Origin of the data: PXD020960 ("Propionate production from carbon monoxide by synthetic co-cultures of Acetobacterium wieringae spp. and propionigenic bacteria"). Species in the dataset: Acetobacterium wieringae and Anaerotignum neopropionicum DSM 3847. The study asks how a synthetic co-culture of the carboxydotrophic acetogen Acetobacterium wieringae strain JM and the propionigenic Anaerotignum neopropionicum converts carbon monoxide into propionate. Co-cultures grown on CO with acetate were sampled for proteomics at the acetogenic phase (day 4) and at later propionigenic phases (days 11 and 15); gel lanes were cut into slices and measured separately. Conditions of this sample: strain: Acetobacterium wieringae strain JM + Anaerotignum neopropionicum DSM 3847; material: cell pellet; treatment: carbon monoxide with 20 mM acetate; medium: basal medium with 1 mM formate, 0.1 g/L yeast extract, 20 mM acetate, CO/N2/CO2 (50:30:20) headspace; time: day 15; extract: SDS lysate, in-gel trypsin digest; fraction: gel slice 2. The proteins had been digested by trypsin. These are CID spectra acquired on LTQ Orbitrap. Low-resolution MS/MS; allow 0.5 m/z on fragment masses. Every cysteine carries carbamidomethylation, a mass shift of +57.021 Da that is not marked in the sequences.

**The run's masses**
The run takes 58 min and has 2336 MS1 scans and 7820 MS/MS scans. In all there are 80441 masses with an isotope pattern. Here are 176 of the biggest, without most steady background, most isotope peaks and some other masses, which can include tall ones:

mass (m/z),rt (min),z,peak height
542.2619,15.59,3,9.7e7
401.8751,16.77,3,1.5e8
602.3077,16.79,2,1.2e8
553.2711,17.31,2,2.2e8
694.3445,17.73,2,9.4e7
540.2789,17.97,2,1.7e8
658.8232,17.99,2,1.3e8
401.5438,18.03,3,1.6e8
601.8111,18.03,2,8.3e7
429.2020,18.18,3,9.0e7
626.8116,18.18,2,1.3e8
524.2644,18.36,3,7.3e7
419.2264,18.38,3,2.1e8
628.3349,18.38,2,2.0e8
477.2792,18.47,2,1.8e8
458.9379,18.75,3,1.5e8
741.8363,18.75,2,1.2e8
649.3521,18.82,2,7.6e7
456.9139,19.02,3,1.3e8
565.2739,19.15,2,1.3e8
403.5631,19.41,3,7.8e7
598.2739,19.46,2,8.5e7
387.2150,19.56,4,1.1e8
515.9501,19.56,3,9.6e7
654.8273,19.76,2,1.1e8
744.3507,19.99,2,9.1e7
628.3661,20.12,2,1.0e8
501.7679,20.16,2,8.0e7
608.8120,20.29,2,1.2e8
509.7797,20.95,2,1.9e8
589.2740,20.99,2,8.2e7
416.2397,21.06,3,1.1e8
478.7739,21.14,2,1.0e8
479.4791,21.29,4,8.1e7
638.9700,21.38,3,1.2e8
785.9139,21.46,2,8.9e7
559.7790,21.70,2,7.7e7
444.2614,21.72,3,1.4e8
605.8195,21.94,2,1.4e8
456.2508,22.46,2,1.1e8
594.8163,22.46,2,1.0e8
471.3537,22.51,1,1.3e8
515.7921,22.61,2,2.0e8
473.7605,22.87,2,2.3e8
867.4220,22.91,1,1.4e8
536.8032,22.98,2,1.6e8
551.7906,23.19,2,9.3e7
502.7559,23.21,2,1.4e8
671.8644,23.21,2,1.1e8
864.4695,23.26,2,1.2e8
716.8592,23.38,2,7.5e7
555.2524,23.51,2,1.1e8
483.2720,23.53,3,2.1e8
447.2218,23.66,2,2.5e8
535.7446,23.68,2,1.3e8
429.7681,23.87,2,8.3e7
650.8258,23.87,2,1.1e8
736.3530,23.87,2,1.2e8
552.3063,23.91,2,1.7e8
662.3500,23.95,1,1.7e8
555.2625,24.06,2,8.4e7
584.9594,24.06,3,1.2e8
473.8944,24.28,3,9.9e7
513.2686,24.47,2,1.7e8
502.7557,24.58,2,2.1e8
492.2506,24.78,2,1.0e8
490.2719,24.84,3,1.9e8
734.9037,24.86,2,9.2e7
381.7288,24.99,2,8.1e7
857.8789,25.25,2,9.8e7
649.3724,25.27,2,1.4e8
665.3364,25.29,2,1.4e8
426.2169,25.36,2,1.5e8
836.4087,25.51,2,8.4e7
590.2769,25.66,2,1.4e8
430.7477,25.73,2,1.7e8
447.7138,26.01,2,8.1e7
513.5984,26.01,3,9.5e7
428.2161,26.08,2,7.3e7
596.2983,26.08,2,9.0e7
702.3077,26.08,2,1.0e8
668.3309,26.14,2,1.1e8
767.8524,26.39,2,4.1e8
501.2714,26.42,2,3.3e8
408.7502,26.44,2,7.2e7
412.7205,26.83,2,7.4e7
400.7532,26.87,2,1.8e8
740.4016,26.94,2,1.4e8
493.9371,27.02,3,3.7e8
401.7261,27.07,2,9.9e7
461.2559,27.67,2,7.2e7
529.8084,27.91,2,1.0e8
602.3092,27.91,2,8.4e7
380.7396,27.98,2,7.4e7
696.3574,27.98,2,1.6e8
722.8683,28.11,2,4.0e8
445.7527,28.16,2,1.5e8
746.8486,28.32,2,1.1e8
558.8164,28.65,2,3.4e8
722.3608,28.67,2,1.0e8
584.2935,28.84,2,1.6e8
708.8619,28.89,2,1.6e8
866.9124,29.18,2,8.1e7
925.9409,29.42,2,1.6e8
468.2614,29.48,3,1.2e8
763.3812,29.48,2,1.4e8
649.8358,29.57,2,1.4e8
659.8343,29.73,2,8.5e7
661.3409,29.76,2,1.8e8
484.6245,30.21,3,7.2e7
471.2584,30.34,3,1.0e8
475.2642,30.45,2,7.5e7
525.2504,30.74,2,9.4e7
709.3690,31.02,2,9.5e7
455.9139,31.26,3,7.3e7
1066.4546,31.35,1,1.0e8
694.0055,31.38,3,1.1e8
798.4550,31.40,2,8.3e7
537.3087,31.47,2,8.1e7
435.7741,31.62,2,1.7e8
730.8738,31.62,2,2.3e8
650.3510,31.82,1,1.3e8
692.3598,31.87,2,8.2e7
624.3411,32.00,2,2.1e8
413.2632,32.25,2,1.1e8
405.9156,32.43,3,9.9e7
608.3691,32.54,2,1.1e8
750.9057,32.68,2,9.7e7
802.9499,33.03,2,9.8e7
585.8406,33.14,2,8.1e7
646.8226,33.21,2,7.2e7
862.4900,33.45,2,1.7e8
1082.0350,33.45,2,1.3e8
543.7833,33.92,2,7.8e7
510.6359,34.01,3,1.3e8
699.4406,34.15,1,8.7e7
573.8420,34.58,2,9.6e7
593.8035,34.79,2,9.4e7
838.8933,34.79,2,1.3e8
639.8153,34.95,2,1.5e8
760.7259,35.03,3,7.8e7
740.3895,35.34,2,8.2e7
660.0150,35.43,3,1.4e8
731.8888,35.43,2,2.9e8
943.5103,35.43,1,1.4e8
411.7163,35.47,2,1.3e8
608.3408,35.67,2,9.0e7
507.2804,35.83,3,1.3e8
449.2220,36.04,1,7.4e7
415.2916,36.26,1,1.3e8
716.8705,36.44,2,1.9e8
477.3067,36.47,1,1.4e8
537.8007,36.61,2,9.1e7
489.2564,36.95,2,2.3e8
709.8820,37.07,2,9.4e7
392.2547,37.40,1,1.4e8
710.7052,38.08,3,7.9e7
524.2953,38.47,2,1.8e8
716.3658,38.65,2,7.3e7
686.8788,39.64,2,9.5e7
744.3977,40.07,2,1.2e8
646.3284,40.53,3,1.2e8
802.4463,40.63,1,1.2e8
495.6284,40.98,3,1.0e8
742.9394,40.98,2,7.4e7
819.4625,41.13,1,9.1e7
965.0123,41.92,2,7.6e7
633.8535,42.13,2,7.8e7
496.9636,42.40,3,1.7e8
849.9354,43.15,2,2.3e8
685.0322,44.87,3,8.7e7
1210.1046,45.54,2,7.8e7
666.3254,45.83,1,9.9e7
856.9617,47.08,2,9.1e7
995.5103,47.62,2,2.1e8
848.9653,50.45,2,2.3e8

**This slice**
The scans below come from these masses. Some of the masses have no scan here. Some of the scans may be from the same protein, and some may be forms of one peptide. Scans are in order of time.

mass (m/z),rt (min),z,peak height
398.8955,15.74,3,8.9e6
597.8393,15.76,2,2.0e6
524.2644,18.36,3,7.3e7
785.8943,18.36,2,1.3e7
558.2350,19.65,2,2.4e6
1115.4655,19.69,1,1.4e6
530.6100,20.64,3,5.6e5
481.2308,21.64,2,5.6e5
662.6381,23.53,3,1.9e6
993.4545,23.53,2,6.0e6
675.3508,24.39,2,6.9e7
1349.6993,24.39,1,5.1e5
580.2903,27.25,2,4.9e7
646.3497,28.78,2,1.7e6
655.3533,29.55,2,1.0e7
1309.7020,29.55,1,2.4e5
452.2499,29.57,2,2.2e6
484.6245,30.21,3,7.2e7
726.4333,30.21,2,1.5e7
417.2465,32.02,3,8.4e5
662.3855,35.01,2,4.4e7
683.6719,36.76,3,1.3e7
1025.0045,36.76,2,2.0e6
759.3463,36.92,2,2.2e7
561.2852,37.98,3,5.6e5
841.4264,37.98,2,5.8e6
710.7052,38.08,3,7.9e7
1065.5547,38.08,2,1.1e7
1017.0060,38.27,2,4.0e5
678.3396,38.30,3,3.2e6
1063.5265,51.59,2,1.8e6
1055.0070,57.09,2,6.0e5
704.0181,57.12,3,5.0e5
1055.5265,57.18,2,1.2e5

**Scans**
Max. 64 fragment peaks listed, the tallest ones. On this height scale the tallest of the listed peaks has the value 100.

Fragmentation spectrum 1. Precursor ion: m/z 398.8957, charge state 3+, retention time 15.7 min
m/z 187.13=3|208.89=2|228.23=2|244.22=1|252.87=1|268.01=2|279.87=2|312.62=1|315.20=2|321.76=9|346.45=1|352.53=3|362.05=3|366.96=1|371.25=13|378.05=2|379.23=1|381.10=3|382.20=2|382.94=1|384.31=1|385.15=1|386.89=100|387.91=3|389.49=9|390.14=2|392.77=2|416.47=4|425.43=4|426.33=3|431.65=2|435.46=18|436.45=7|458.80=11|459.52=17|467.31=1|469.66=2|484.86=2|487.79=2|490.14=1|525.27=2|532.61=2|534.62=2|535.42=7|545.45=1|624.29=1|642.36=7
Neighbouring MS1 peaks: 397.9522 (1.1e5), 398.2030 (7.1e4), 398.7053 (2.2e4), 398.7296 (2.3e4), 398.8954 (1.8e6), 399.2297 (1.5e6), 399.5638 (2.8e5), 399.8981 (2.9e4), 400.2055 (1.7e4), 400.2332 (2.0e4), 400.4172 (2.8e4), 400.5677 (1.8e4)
Interpretation: EPVKVPETAPK
Confidence: 99%
Protein: Trifunctional nucleotide phosphoesterase protein YfkN (yfkN, A0A136WB94, Anaerotignum neopropionicum)
Matched peaks: 321.76 y6^2, 371.25 y7^2, 390.14 b7^2, 435.46 y8^2, 535.42 b5-H2O, 642.36 y6

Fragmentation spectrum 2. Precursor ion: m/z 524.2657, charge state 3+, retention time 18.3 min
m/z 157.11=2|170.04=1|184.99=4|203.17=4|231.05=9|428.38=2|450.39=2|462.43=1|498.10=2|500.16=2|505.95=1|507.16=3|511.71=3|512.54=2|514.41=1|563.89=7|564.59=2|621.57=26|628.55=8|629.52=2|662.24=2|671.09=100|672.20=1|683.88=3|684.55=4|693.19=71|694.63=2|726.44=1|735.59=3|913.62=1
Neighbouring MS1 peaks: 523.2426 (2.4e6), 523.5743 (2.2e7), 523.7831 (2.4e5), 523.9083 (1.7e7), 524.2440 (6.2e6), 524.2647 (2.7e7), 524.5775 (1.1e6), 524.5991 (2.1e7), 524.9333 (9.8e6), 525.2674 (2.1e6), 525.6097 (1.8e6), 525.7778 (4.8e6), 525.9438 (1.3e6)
Interpretation: TEVDLNGEREPGVR
Confidence: 99%
Protein: Trifunctional nucleotide phosphoesterase protein YfkN (yfkN, A0A136WB94, Anaerotignum neopropionicum)
Matched peaks: 203.17 a2, 231.05 b2, 507.16 y9^2, 621.57 y11^2, 671.09 y12^2, 735.59 y13^2

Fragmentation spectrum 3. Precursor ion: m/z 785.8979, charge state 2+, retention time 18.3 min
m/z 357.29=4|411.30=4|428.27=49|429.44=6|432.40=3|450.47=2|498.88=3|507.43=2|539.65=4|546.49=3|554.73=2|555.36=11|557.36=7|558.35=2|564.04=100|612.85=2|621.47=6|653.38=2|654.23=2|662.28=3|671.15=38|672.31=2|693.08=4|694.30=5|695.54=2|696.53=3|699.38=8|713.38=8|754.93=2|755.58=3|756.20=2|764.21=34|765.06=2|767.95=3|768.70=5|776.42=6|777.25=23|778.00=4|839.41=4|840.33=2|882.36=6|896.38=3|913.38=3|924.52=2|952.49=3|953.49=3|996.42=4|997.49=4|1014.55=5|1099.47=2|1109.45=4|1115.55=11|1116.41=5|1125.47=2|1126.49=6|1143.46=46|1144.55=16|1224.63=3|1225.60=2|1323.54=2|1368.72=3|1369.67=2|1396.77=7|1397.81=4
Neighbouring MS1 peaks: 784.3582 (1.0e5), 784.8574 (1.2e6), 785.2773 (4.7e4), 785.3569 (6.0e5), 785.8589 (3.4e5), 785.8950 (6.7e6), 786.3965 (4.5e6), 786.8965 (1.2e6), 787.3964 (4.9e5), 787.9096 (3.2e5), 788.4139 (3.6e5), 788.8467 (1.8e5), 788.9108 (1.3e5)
Interpretation: TEVDLNGEREPGVR
Confidence: 99%
Protein: Trifunctional nucleotide phosphoesterase protein YfkN (yfkN, A0A136WB94, Anaerotignum neopropionicum)
Matched peaks: 411.30 y4-NH3, 428.27 y4, 429.44 y4 13C, 557.36 y5, 564.04 y10^2, 654.23 b6-H2O, 671.15 y12^2, 696.53 y6-NH3, 713.38 y6, 882.36 y8-NH3, 1014.55 b9, 1115.55 a10, 1143.46 b10, 1144.55 b10 13C, 1224.63 y11-NH3, 1225.60 y11-NH3 13C, 1368.72 a13, 1396.77 b13, 1397.81 b13 13C

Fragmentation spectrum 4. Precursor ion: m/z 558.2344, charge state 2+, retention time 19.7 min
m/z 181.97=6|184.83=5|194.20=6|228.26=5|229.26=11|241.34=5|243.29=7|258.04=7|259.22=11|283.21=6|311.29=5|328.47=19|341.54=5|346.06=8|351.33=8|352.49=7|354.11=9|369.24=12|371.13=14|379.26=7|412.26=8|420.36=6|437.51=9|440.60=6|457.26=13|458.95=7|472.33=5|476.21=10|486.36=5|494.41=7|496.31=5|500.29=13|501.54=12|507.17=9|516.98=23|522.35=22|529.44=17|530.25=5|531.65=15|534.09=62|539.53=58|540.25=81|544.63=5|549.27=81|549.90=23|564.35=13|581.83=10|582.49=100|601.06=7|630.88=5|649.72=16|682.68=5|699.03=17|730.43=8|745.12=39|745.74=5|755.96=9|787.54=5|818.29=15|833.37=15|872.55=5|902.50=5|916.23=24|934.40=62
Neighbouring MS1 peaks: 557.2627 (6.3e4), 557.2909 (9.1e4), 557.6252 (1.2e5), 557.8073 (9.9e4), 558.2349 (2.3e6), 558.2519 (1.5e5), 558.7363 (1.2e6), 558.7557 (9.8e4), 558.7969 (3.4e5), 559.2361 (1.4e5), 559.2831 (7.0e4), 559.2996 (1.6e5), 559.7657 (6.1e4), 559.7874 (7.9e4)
Interpretation: NGAQYPDSTY
Confidence: 99%
Protein: Trifunctional nucleotide phosphoesterase protein YfkN (yfkN, A0A136WB94, Anaerotignum neopropionicum)
Matched peaks: 181.97 y1, 243.29 b3, 283.21 y2, 354.11 b4-NH3, 371.13 b4, 534.09 b5, 549.27 p-H2O^2, 582.49 y5, 745.12 y6, 833.37 b8, 916.23 b9-H2O, 934.40 b9

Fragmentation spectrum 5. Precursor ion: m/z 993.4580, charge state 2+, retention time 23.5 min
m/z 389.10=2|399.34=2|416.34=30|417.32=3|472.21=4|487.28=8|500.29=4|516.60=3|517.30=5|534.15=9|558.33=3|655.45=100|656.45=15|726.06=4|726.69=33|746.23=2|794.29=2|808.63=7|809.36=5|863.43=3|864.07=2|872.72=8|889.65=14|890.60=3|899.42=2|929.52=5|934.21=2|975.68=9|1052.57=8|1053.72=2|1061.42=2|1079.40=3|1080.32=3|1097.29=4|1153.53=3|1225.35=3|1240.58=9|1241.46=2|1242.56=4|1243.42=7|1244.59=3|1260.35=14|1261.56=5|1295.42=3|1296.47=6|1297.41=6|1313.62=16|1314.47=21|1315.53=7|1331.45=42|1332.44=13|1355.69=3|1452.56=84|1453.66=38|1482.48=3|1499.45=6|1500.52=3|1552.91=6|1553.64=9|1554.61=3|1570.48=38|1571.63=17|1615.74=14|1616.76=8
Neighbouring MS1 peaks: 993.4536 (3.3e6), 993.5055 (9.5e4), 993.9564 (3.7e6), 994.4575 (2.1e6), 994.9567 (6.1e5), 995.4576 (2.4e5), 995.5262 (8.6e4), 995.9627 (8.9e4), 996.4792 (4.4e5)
Against scan 4, the neutral mass is about 870.45 Da heavier. The peaks in common include scan 4's b5 and b9. Shifted by that mass: that scan's y1 to 1052.57 (y10 here), y2 to 1153.53 (y11 here), y5 to 1452.56 (y14 here), y6 to 1615.74 (y15 here).
Interpretation: NGAQYPDSTYYAPAAPGSR
Confidence: 99%
Protein: Trifunctional nucleotide phosphoesterase protein YfkN (yfkN, A0A136WB94, Anaerotignum neopropionicum)
Matched peaks: 399.34 y4-NH3, 416.34 y4, 417.32 y4 13C, 487.28 y5, 517.30 b5-NH3, 534.15 b5, 558.33 y6, 655.45 y7, 656.45 y7 13C, 726.69 y14^2 or y8, 746.23 b7, 889.65 y9, 890.60 y9 13C, 934.21 b9, 1052.57 y10, 1053.72 y10 13C, 1079.40 b10-H2O, 1097.29 b10, 1153.53 y11, 1240.58 y12, 1241.46 y12 13C, 1242.56 b11-H2O, 1243.42 b11-NH3, 1244.59 b11-NH3 13C, 1260.35 b11, 1313.62 b12-H2O, 1314.47 b12-NH3, 1315.53 b12-NH3 13C, 1331.45 b12, 1332.44 b12 13C, 1355.69 y13, 1452.56 y14, 1453.66 y14 13C, 1482.48 b14-NH3, 1499.45 b14, 1500.52 b14 13C, 1553.64 b15-NH3, 1554.61 b15-NH3 13C, 1570.48 b15, 1571.63 b15 13C, 1615.74 y15, 1616.76 y15 13C

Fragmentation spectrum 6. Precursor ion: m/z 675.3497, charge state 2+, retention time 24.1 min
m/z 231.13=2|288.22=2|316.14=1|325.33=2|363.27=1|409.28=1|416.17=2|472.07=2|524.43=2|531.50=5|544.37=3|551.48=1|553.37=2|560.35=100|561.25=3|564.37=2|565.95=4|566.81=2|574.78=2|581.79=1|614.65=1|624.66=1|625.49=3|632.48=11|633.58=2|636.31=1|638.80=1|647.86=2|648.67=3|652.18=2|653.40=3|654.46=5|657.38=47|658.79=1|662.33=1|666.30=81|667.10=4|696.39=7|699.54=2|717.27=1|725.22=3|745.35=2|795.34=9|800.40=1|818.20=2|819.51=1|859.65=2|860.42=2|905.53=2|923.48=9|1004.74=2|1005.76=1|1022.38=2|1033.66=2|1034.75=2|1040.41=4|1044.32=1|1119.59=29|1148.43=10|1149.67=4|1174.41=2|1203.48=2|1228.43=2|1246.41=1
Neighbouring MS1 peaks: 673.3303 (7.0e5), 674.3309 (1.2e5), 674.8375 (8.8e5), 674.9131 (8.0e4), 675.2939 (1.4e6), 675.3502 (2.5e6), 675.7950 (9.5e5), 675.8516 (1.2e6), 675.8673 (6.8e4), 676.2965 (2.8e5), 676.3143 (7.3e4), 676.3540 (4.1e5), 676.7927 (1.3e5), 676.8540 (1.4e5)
Interpretation: TEPVQVATDVYK
Confidence: 99%
Protein: Trifunctional nucleotide phosphoesterase protein YfkN (yfkN, A0A136WB94, Anaerotignum neopropionicum)
Matched peaks: 231.13 b2, 524.43 y4, 560.35 y10^2, 625.49 y5, 654.46 b6, 666.30 p-H2O^2, 696.39 y6, 725.22 b7, 795.34 y7, 923.48 y8, 1040.41 b10, 1119.59 y10

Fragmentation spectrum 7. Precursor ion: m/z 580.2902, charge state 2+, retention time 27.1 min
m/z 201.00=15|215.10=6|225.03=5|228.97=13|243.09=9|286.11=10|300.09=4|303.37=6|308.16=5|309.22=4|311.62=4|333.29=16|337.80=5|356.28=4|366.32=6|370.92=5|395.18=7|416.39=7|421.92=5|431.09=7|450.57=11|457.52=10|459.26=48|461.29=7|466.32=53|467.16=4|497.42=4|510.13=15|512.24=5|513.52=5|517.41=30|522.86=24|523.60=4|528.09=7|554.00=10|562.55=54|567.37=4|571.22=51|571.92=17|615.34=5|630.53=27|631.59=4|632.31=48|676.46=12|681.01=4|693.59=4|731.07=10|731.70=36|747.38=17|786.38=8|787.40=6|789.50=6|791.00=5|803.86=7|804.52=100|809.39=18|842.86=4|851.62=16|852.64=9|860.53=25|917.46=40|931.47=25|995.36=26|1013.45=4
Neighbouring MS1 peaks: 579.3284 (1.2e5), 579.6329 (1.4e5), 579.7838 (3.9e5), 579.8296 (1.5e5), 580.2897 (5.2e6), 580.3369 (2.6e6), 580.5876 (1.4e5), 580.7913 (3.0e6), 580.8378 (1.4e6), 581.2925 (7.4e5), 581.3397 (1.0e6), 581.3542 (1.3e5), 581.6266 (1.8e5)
Interpretation: ELLGDGNQWK
Confidence: 98%
Protein: Trifunctional nucleotide phosphoesterase protein YfkN (yfkN, A0A136WB94, Anaerotignum neopropionicum)
Matched peaks: 215.10 a2, 243.09 b2, 333.29 y2, 356.28 b3, 395.18 b4-H2O, 459.26 y8^2, 461.29 y3, 567.37 b6-H2O, 571.22 p-H2O^2, 615.34 y5-NH3, 632.31 y5, 747.38 y6, 786.38 y7-H2O, 804.52 y7, 809.39 b8-H2O, 917.46 y8

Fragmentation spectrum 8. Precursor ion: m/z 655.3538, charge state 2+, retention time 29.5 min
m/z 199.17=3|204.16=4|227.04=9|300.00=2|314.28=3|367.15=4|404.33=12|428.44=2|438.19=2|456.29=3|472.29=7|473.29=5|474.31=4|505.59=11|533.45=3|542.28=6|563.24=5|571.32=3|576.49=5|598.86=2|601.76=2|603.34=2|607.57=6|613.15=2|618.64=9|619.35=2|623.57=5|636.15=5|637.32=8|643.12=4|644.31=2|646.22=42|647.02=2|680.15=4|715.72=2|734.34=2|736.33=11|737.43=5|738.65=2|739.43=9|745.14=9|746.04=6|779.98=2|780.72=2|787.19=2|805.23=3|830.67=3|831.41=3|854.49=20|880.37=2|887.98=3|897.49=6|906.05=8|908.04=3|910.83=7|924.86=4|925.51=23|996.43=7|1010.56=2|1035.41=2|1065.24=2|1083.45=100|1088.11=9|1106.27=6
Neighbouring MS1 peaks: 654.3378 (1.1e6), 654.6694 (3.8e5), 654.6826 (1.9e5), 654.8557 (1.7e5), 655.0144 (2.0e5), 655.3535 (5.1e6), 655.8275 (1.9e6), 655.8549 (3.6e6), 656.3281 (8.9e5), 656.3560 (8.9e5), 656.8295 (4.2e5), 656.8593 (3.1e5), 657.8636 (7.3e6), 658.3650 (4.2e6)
Interpretation: LISAADYATSIGK
Confidence: 99%
Protein: Trifunctional nucleotide phosphoesterase protein YfkN (yfkN, A0A136WB94, Anaerotignum neopropionicum)
Matched peaks: 199.17 a2, 204.16 y2, 227.04 b2, 314.28 b3, 367.15 b4-H2O, 404.33 y4, 438.19 b5-H2O, 456.29 b5, 505.59 y5, 571.32 b6, 576.49 y6, 646.22 p-H2O^2, 734.34 b7, 739.43 y7, 854.49 y8, 925.51 y9, 996.43 y10, 1083.45 y11

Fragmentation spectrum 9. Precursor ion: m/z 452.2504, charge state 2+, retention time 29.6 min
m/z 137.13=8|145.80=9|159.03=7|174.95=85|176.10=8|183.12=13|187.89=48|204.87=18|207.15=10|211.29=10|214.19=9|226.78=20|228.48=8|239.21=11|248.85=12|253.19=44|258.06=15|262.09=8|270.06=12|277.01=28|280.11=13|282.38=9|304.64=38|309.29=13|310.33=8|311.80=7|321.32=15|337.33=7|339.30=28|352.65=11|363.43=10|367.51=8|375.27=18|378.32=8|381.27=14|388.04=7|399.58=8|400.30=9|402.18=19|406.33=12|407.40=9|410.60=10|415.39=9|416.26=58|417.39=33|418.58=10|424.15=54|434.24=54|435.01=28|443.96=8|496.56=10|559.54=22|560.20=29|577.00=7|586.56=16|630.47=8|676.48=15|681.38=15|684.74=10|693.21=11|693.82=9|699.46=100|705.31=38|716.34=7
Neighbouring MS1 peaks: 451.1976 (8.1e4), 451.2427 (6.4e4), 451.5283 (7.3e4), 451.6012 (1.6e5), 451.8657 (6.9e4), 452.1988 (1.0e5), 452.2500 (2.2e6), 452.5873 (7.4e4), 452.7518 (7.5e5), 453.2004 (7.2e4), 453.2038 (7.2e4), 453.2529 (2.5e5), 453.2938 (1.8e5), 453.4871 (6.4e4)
Interpretation: VVKGDSLW
Confidence: 95%
Protein: Trifunctional nucleotide phosphoesterase protein YfkN (yfkN, A0A136WB94, Anaerotignum neopropionicum)
Matched peaks: 159.03 Imm-W, 309.29 b3-H2O, 681.38 b7-H2O, 699.46 b7, 705.31 y6

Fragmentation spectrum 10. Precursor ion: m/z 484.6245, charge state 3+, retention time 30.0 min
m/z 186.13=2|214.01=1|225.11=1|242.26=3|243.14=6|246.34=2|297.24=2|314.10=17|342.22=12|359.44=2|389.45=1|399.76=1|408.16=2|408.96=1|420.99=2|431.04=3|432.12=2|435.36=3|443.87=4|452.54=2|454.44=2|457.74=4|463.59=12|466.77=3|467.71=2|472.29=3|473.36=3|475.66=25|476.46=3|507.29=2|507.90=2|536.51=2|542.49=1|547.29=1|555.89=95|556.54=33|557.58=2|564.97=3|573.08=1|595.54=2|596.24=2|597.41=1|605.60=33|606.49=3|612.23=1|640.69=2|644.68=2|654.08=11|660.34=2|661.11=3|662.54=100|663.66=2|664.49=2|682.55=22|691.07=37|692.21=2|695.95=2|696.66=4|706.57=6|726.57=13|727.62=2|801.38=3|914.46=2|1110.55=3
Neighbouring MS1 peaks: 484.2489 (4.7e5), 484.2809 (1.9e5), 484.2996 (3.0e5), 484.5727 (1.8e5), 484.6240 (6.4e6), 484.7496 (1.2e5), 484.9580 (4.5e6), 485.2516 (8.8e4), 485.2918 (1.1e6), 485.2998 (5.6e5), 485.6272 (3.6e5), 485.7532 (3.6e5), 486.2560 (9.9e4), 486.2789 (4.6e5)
Interpretation: AGNVPVIDANILKK
Confidence: 99%
Protein: Trifunctional nucleotide phosphoesterase protein YfkN (yfkN, A0A136WB94, Anaerotignum neopropionicum)
Matched peaks: 243.14 b3, 314.10 a4, 342.22 b4, 457.74 y8^2, 555.89 y10^2, 605.60 y11^2, 662.54 y12^2, 691.07 y13^2, 801.38 y7, 1110.55 y10

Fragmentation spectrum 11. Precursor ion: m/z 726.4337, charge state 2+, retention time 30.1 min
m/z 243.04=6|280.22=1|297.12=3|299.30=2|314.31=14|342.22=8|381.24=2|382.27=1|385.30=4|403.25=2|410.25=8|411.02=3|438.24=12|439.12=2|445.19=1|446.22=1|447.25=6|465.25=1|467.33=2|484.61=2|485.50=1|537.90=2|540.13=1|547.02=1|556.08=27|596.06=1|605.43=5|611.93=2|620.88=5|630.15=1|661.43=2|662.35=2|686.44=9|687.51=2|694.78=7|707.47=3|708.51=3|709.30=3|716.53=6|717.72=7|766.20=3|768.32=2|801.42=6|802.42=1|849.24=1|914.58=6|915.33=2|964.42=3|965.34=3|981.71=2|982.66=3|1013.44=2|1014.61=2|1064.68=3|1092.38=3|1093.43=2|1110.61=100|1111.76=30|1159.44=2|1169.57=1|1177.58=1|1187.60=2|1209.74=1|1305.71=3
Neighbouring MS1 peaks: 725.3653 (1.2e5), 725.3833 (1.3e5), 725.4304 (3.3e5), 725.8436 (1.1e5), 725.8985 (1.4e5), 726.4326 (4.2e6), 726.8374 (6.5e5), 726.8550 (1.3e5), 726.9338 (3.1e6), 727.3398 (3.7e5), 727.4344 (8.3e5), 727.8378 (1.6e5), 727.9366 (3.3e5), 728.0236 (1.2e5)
Same neutral mass as scan 10, at another charge and at about the same time. The peaks in common include scan 10's b3, b4, y7, y10, y10^2 and y11^2.
Interpretation: AGNVPVIDANILKK
Confidence: 99%
Protein: Trifunctional nucleotide phosphoesterase protein YfkN (yfkN, A0A136WB94, Anaerotignum neopropionicum)
Matched peaks: 243.04 b3, 314.31 a4, 342.22 b4, 556.08 y10^2, 605.43 y11^2, 686.44 y6, 687.51 y6 13C, 801.42 y7, 802.42 y7 13C, 914.58 y8, 1064.68 b11, 1110.61 y10, 1111.76 y10 13C, 1177.58 b12

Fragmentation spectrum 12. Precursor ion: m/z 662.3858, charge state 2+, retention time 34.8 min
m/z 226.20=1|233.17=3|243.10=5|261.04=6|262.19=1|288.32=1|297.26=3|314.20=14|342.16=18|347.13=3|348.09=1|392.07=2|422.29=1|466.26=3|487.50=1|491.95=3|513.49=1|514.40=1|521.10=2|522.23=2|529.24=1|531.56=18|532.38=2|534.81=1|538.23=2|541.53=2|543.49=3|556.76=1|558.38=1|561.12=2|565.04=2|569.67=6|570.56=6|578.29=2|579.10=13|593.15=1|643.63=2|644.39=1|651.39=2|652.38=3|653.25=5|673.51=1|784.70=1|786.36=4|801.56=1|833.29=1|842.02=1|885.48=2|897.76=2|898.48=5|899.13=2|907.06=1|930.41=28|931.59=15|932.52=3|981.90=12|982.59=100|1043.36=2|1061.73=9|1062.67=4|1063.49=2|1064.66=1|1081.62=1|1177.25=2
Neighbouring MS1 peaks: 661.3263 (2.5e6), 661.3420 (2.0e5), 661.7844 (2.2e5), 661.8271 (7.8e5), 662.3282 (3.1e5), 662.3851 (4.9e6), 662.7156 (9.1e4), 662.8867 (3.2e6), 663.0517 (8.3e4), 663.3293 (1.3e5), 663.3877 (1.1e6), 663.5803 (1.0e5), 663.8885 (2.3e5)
Relative to scan 10, this peptide measures about 128.09 Da lighter. Shared peaks include scan 10's b3 and b4. Moved by the same mass, divided by the ion's charge: scan 10's y10 to 982.59 (y9 here), y10^2 to 491.95 (y9^2 here).
Interpretation: AGNVPVIDANILK
Confidence: 99%
Protein: Trifunctional nucleotide phosphoesterase protein YfkN (yfkN, A0A136WB94, Anaerotignum neopropionicum)
Matched peaks: 243.10 b3, 314.20 a4, 342.16 b4, 491.95 y9^2, 651.39 b7, 786.36 y7, 885.48 y8, 982.59 y9

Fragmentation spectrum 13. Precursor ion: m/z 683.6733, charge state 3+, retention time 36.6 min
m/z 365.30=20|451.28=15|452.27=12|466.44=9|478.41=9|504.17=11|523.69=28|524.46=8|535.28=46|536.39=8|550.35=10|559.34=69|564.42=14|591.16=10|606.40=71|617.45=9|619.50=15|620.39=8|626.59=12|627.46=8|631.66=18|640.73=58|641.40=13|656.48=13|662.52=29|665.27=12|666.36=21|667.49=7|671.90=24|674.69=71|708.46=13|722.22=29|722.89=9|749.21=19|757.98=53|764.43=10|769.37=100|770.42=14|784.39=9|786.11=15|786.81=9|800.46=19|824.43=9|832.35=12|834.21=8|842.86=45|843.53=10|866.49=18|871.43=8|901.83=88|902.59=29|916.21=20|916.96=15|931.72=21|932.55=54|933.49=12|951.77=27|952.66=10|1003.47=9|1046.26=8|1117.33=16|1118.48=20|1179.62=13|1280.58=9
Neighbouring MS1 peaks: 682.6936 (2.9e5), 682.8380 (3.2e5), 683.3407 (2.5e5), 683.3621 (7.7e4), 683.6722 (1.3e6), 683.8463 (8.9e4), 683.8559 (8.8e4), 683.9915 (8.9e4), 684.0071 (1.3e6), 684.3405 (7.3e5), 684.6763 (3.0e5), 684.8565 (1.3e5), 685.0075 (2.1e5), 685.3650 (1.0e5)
Interpretation: M[Oxidation]VAADKAEVDAYYAGLFAK
Confidence: 99%
Protein: Trifunctional nucleotide phosphoesterase protein YfkN (yfkN, A0A136WB94, Anaerotignum neopropionicum)
Matched peaks: 365.30 y3, 466.44 b9^2, 478.41 y4, 504.17 b5, 523.69 b10^2, 535.28 y5, 536.39 y5 13C, 559.34 b11^2, 606.40 y6, 640.73 b12^2, 722.22 b13^2, 757.98 b14^2, 769.37 y7, 770.42 y7 13C, 786.81 b15^2, 832.35 b8, 834.21 b16-H2O^2, 842.86 b16^2, 866.49 y16^2, 901.83 y17^2, 932.55 y8, 933.49 y8 13C, 1003.47 y9, 1046.26 b10, 1118.48 y10, 1280.58 b12

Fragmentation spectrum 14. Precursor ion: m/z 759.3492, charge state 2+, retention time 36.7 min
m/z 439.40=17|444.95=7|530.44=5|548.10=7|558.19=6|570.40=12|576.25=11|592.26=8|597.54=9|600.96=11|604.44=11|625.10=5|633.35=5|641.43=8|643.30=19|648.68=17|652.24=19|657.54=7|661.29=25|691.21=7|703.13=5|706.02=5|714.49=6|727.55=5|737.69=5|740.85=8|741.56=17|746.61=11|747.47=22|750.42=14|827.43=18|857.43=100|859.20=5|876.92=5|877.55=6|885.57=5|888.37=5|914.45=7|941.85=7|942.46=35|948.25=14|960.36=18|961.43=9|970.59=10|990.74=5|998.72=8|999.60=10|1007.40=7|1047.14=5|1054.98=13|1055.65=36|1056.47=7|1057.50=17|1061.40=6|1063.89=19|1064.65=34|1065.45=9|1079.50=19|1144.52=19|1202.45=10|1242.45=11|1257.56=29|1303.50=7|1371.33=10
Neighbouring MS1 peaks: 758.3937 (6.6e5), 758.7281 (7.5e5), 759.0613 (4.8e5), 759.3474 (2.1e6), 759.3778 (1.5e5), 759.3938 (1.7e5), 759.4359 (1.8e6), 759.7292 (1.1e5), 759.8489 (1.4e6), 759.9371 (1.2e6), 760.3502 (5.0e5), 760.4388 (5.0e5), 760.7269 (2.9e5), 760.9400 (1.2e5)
Interpretation: DVTFLDGEAMYEK
Confidence: 99%
Protein: Trifunctional nucleotide phosphoesterase protein YfkN (yfkN, A0A136WB94, Anaerotignum neopropionicum)
Matched peaks: 439.40 y3, 558.19 b5-H2O, 570.40 y4, 576.25 b5, 641.43 y5, 691.21 b6, 750.42 p-H2O^2, 827.43 y7, 877.55 b8, 942.46 y8, 948.25 b9, 1055.65 y9, 1056.47 y9 13C, 1061.40 b10-H2O, 1079.50 b10, 1202.45 y10, 1242.45 b11, 1303.50 y11

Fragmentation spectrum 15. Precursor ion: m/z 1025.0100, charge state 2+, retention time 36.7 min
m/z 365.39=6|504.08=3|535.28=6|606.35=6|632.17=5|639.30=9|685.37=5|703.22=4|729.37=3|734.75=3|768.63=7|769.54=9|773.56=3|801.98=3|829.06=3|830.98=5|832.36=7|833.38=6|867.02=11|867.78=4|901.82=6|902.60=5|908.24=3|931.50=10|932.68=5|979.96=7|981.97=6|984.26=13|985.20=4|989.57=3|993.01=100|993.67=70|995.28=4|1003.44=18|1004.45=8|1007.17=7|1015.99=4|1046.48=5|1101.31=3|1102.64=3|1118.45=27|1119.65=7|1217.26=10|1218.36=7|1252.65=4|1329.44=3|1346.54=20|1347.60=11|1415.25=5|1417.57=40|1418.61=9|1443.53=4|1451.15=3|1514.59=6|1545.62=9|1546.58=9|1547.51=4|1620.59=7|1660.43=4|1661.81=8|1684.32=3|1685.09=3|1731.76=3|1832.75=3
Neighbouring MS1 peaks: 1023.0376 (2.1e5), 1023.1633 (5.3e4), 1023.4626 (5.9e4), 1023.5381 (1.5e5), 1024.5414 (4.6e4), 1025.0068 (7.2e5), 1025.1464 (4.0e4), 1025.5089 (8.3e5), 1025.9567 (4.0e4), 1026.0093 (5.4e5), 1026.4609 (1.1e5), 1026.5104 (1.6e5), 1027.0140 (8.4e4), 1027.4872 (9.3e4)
Same neutral mass as scan 13, in a different charge state and at about the same time. Recurring here: scan 13's b8, b10, y5, y6, y7, y9, y10 and y17^2.
Interpretation: M[Oxidation]VAADKAEVDAYYAGLFAK
Confidence: 99%
Protein: Trifunctional nucleotide phosphoesterase protein YfkN (yfkN, A0A136WB94, Anaerotignum neopropionicum)
Matched peaks: 504.08 b5, 535.28 y5, 606.35 y6, 632.17 b6, 685.37 b7-H2O, 703.22 b7, 769.54 y7, 773.56 y14^2, 830.98 y15^2, 832.36 b8, 901.82 y17^2, 931.50 b9, 932.68 b9 13C, 1003.44 y9, 1004.45 y9 13C, 1015.99 p-H2O^2, 1046.48 b10, 1118.45 y10, 1119.65 y10 13C, 1217.26 y11, 1218.36 y11 13C, 1346.54 y12, 1347.60 y12 13C, 1417.57 y13, 1418.61 y13 13C, 1443.53 b13, 1514.59 b14, 1545.62 y14, 1546.58 y14 13C, 1731.76 y16

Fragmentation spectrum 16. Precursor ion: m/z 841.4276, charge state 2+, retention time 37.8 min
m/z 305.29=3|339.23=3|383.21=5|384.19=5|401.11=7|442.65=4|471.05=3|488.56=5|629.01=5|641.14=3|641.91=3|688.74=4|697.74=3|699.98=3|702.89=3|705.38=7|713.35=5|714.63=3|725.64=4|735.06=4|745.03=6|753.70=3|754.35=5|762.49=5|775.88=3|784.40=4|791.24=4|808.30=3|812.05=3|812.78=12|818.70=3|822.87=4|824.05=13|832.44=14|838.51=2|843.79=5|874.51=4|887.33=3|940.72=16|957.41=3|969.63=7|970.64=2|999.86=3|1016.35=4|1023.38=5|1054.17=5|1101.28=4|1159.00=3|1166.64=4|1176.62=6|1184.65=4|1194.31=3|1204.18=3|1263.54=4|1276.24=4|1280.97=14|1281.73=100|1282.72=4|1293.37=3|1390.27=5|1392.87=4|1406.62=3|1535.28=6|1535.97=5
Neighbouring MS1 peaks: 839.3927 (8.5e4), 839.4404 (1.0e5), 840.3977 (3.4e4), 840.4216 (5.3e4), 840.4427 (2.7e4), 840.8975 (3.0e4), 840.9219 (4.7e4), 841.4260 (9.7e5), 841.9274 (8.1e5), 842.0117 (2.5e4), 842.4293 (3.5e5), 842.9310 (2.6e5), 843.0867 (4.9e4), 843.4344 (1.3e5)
Interpretation: GTNQPYFDASIVLEK
Confidence: 99%
Protein: Trifunctional nucleotide phosphoesterase protein YfkN (yfkN, A0A136WB94, Anaerotignum neopropionicum)
Matched peaks: 383.21 b4-H2O, 401.11 b4, 762.49 y13^2, 808.30 b7, 812.78 y14^2, 832.44 p-H2O^2, 874.51 y8, 1176.62 b11-H2O, 1184.65 y10, 1281.73 y11, 1282.72 y11 13C, 1406.62 b13, 1535.97 b14

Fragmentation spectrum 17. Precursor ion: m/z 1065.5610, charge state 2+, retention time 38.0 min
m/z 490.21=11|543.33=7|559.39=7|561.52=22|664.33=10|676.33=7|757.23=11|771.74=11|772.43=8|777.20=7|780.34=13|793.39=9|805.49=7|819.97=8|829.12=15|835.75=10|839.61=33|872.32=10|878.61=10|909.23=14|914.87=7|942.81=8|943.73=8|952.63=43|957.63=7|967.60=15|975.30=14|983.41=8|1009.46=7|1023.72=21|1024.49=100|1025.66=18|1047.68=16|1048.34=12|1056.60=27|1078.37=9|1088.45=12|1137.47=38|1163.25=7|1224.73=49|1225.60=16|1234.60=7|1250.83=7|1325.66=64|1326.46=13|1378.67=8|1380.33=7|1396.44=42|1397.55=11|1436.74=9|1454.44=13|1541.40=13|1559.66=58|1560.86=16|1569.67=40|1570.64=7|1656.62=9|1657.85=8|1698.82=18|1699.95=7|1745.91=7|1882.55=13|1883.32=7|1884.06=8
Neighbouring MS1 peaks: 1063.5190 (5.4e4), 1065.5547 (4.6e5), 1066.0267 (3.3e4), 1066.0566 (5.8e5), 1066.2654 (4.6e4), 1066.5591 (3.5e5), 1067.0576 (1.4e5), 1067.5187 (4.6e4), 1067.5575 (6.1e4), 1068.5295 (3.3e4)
Relative to scan 8, the neutral mass is about 820.41 Da heavier. Shifted by that mass: scan 8's y2 to 1024.49 (y9 here), y4 to 1224.73 (y11 here), y5 to 1325.66 (y12 here), y6 to 1396.44 (y13 here), y7 to 1559.66 (y14 here).
Interpretation: LISAADYATSIGKYDEALTK
Confidence: 99%
Protein: Trifunctional nucleotide phosphoesterase protein YfkN (yfkN, A0A136WB94, Anaerotignum neopropionicum)
Matched peaks: 561.52 y5, 676.33 y6, 777.20 a8, 780.34 y14^2, 805.49 b8, 829.12 y15-H2O^2, 839.61 y7, 878.61 a9, 909.23 y17^2, 952.63 y18^2, 967.60 y8, 975.30 b10-H2O, 1009.46 y19^2, 1024.49 y9, 1025.66 y9 13C, 1056.60 p-H2O^2, 1088.45 b11-H2O, 1137.47 y10, 1224.73 y11, 1225.60 y11 13C, 1325.66 y12, 1326.46 y12 13C, 1378.67 y13-H2O, 1396.44 y13, 1397.55 y13 13C, 1436.74 b14-H2O, 1559.66 y14, 1560.86 y14 13C, 1569.67 b15, 1570.64 b15 13C, 1698.82 b16, 1699.95 b16 13C, 1745.91 y16

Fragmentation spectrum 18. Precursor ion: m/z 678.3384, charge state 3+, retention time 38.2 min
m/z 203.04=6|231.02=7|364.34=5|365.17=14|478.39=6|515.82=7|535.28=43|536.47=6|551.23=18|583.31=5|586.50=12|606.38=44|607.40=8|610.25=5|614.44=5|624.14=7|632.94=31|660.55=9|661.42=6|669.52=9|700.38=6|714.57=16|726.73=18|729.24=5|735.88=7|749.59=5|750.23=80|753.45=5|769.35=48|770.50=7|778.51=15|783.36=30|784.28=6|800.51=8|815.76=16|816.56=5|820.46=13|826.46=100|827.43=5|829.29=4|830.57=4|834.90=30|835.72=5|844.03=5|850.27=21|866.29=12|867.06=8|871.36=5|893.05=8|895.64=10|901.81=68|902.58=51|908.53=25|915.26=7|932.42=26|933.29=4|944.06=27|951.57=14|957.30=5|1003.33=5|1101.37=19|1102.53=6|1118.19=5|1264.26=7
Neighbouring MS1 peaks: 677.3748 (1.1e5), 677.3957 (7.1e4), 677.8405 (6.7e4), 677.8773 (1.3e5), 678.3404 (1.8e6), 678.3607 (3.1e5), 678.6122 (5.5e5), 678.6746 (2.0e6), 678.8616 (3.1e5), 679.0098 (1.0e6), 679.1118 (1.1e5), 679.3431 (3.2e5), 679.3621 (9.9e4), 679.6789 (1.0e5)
Against scan 13, the neutral mass is about 16.00 Da lighter. Recurring here: scan 13's y4, y5, y6, y7, y8, y9, y16^2 and y17^2. Moved by the same mass, divided by the ion's charge: scan 13's b12^2 to 632.94, b13^2 to 714.57, b14^2 to 750.23, b15^2 to 778.51, b16^2 to 834.90.
Interpretation: MVAADKAEVDAYYAGLFAK
Confidence: 99%
Protein: Trifunctional nucleotide phosphoesterase protein YfkN (yfkN, A0A136WB94, Anaerotignum neopropionicum)
Matched peaks: 203.04 a2, 231.02 b2, 365.17 y3, 478.39 y4, 535.28 y5, 536.47 y5 13C, 606.38 y6, 607.40 y6 13C, 632.94 b12^2, 700.38 y13-H2O^2, 714.57 b13^2, 750.23 b14^2, 769.35 y7, 770.50 y7 13C, 778.51 b15^2, 834.90 b16^2, 866.29 y16^2, 893.05 y17-H2O^2, 901.81 y17^2, 908.53 b17^2, 932.42 y8, 933.29 y8 13C, 944.06 b18^2, 951.57 y18^2, 1003.33 y9, 1101.37 b11, 1102.53 b11 13C

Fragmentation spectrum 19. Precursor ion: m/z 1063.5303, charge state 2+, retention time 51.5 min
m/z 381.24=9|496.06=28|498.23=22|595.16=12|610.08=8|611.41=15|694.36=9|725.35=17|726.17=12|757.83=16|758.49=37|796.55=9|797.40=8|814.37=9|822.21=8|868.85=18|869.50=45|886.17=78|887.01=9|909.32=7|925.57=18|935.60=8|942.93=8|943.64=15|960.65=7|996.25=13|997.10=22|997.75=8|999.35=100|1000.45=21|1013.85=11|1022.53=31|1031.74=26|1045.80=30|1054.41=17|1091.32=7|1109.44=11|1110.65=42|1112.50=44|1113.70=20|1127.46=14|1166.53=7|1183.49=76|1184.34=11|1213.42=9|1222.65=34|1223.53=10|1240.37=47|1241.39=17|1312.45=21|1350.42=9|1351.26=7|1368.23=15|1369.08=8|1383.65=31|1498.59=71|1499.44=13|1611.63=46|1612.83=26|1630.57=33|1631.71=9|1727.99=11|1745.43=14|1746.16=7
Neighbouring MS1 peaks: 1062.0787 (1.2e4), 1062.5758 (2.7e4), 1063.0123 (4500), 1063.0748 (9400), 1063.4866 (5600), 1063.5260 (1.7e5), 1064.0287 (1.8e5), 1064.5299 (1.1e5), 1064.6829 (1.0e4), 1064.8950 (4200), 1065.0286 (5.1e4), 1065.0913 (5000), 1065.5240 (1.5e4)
Interpretation: QDTGIIDAEALIQYVDSM[Oxidation]K
Confidence: 90%
Protein: Trifunctional nucleotide phosphoesterase protein YfkN (yfkN, A0A136WB94, Anaerotignum neopropionicum)
Matched peaks: 381.24 y3, 496.06 y4, 498.23 b5-NH3, 595.16 y5, 610.08 b6-H2O, 725.35 b7-H2O, 758.49 y6, 814.37 b8, 886.17 y7, 887.01 y7 13C, 996.25 b10-H2O, 999.35 y8, 1000.45 y8 13C, 1054.41 p-H2O^2, 1109.44 b11-H2O, 1112.50 y9, 1127.46 b11, 1166.53 y10-NH3, 1183.49 y10, 1184.34 y10 13C, 1222.65 b12-H2O, 1240.37 b12, 1241.39 b12 13C, 1312.45 y11, 1350.42 b13-H2O, 1351.26 b13-H2O 13C, 1383.65 y12, 1498.59 y13, 1499.44 y13 13C, 1611.63 y14, 1612.83 y14 13C, 1630.57 b15, 1631.71 b15 13C

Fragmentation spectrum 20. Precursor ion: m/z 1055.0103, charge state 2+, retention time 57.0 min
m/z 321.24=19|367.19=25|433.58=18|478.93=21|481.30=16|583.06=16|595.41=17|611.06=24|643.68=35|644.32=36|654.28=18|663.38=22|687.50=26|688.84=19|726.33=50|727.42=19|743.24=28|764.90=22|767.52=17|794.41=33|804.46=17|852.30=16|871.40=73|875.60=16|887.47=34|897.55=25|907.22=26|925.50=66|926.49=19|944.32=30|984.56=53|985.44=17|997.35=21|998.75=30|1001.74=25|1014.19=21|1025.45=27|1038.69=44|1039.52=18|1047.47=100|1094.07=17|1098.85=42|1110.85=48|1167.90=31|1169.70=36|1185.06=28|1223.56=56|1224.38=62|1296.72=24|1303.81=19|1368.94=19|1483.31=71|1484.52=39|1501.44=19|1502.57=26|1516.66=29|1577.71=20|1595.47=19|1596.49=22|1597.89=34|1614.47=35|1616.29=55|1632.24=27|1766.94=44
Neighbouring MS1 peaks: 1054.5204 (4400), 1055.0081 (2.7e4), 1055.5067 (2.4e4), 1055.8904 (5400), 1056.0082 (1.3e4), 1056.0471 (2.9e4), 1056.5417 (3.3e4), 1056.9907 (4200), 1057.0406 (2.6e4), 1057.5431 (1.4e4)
Interpretation: [Gln->pyro-Glu]-QDTGIIDAEALIQYVDSM[Oxidation]K
Confidence: 90%
Protein: Trifunctional nucleotide phosphoesterase protein YfkN (yfkN, A0A136WB94, Anaerotignum neopropionicum)
Matched peaks: 367.19 b4-H2O, 481.30 b5-NH3, 595.41 y5, 611.06 b6, 726.33 b7, 727.42 b7 13C, 997.35 b10, 1223.56 b12

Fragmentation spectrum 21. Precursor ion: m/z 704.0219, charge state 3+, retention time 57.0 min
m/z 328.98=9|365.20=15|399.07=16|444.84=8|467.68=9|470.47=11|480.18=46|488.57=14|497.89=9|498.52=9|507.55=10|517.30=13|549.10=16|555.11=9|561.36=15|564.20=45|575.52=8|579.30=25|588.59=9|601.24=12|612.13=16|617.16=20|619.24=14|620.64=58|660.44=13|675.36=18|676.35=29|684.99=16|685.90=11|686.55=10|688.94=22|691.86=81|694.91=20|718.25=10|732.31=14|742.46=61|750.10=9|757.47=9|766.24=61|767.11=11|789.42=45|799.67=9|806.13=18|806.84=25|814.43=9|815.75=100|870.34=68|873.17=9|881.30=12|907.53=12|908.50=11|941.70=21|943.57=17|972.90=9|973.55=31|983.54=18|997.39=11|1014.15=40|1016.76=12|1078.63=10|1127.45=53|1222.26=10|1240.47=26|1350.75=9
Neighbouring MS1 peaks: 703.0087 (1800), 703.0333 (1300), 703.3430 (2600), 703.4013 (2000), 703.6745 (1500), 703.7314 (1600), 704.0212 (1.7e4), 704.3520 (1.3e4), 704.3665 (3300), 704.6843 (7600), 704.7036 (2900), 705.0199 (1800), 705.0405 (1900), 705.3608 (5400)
Against scan 19, the neutral mass is about 16.00 Da lighter. Shared peaks include scan 19's b8, b11 and b12. Shifted by that mass: scan 19's y3 to 365.20, y4 to 480.18, y5 to 579.30, y6 to 742.46, y7 to 870.34.
Interpretation: QDTGIIDAEALIQYVDSMK
Confidence: 99%
Protein: Trifunctional nucleotide phosphoesterase protein YfkN (yfkN, A0A136WB94, Anaerotignum neopropionicum)
Matched peaks: 365.20 y3, 480.18 y4, 549.10 y9^2, 564.20 b11^2, 579.30 y5, 620.64 b12^2, 742.46 y6, 757.47 b14-H2O^2, 766.24 b14^2, 814.43 b8, 815.75 b15^2, 870.34 y7, 943.57 b9, 973.55 b18-H2O^2, 983.54 y8, 1127.45 b11, 1240.47 b12

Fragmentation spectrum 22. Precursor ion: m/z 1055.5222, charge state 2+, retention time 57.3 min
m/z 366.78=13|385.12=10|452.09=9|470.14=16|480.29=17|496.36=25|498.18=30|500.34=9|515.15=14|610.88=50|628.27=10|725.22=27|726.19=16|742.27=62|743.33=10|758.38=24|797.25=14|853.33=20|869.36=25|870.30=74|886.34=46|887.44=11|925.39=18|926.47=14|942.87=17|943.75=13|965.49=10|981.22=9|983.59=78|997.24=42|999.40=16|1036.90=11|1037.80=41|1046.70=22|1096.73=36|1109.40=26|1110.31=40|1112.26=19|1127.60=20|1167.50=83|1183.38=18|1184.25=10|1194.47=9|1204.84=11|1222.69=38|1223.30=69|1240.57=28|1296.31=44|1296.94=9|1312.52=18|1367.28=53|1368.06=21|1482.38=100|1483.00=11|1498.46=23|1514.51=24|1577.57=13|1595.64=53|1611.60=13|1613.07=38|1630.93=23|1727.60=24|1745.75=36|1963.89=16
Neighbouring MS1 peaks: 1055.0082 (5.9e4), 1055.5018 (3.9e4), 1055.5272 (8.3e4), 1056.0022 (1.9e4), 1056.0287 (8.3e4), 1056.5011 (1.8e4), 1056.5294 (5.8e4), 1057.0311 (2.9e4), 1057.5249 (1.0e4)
The same neutral mass as scan 21, at another charge and at about the same time. The peaks in common include scan 21's b11, b12, y4, y6, y7 and y8.
Interpretation: QDTGIIDAEALIQYVDSMK
Confidence: 99%
Protein: Trifunctional nucleotide phosphoesterase protein YfkN (yfkN, A0A136WB94, Anaerotignum neopropionicum)
Matched peaks: 385.12 b4-NH3, 480.29 y4, 498.18 b5-NH3, 515.15 b5, 628.27 b6, 725.22 b7-H2O or y6-NH3, 742.27 y6, 797.25 b8-NH3, 853.33 y7-NH3, 870.30 y7, 925.39 b9-H2O, 926.47 b9-H2O 13C, 965.49 y8-H2O, 983.59 y8, 1046.70 p-H2O^2, 1096.73 y9, 1109.40 b11-H2O, 1127.60 b11, 1167.50 y10, 1240.57 b12, 1296.31 y11, 1367.28 y12, 1482.38 y13, 1514.51 b14-NH3, 1595.64 y14, 1630.93 b15, 1745.75 b16, 1963.89 b18

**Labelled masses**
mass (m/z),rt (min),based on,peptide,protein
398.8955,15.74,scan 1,EPVKVPETAPK,yfkN
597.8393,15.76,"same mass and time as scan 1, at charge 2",EPVKVPETAPK,yfkN
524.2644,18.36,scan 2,TEVDLNGEREPGVR,yfkN
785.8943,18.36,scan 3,TEVDLNGEREPGVR,yfkN
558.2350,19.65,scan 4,NGAQYPDSTY,yfkN
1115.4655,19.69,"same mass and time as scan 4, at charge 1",NGAQYPDSTY,yfkN
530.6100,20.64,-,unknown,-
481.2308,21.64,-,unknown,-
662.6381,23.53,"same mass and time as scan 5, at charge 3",NGAQYPDSTYYAPAAPGSR,yfkN
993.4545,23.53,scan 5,NGAQYPDSTYYAPAAPGSR,yfkN
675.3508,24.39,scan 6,TEPVQVATDVYK,yfkN
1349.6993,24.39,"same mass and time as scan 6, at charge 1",TEPVQVATDVYK,yfkN
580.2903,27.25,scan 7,ELLGDGNQWK,yfkN
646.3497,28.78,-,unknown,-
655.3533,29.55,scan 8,LISAADYATSIGK,yfkN
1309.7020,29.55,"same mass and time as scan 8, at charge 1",LISAADYATSIGK,yfkN
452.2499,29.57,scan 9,VVKGDSLW,yfkN
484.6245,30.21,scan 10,AGNVPVIDANILKK,yfkN
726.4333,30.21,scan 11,AGNVPVIDANILKK,yfkN
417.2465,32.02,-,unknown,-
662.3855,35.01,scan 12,AGNVPVIDANILK,yfkN
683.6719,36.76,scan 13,M[Oxidation]VAADKAEVDAYYAGLFAK,yfkN
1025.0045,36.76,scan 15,M[Oxidation]VAADKAEVDAYYAGLFAK,yfkN
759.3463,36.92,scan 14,DVTFLDGEAMYEK,yfkN
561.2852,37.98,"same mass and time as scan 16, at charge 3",GTNQPYFDASIVLEK,yfkN
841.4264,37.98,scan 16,GTNQPYFDASIVLEK,yfkN
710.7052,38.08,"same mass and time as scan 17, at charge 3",LISAADYATSIGKYDEALTK,yfkN
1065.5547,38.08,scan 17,LISAADYATSIGKYDEALTK,yfkN
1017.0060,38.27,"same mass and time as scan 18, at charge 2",MVAADKAEVDAYYAGLFAK,yfkN
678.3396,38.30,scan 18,MVAADKAEVDAYYAGLFAK,yfkN
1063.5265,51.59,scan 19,QDTGIIDAEALIQYVDSM[Oxidation]K,yfkN
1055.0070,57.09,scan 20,[Gln->pyro-Glu]-QDTGIIDAEALIQYVDSM[Oxidation]K,yfkN
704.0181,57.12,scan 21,QDTGIIDAEALIQYVDSMK,yfkN
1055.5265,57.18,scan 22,QDTGIIDAEALIQYVDSMK,yfkN

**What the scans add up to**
- Scans 1, 2, 3, 4, 5, 6, 7, 8, 9, 10, 11, 12, 13, 14, 15, 16, 17, 18, 19, 20, 21 and 22: 15 peptides of Trifunctional nucleotide phosphoesterase protein YfkN (yfkN, A0A136WB94, Anaerotignum neopropionicum). These scans cover residues 129-157, 183-195, 287-339, 450-468, 510-528, 572-602 and 607-616 of its 642 residues.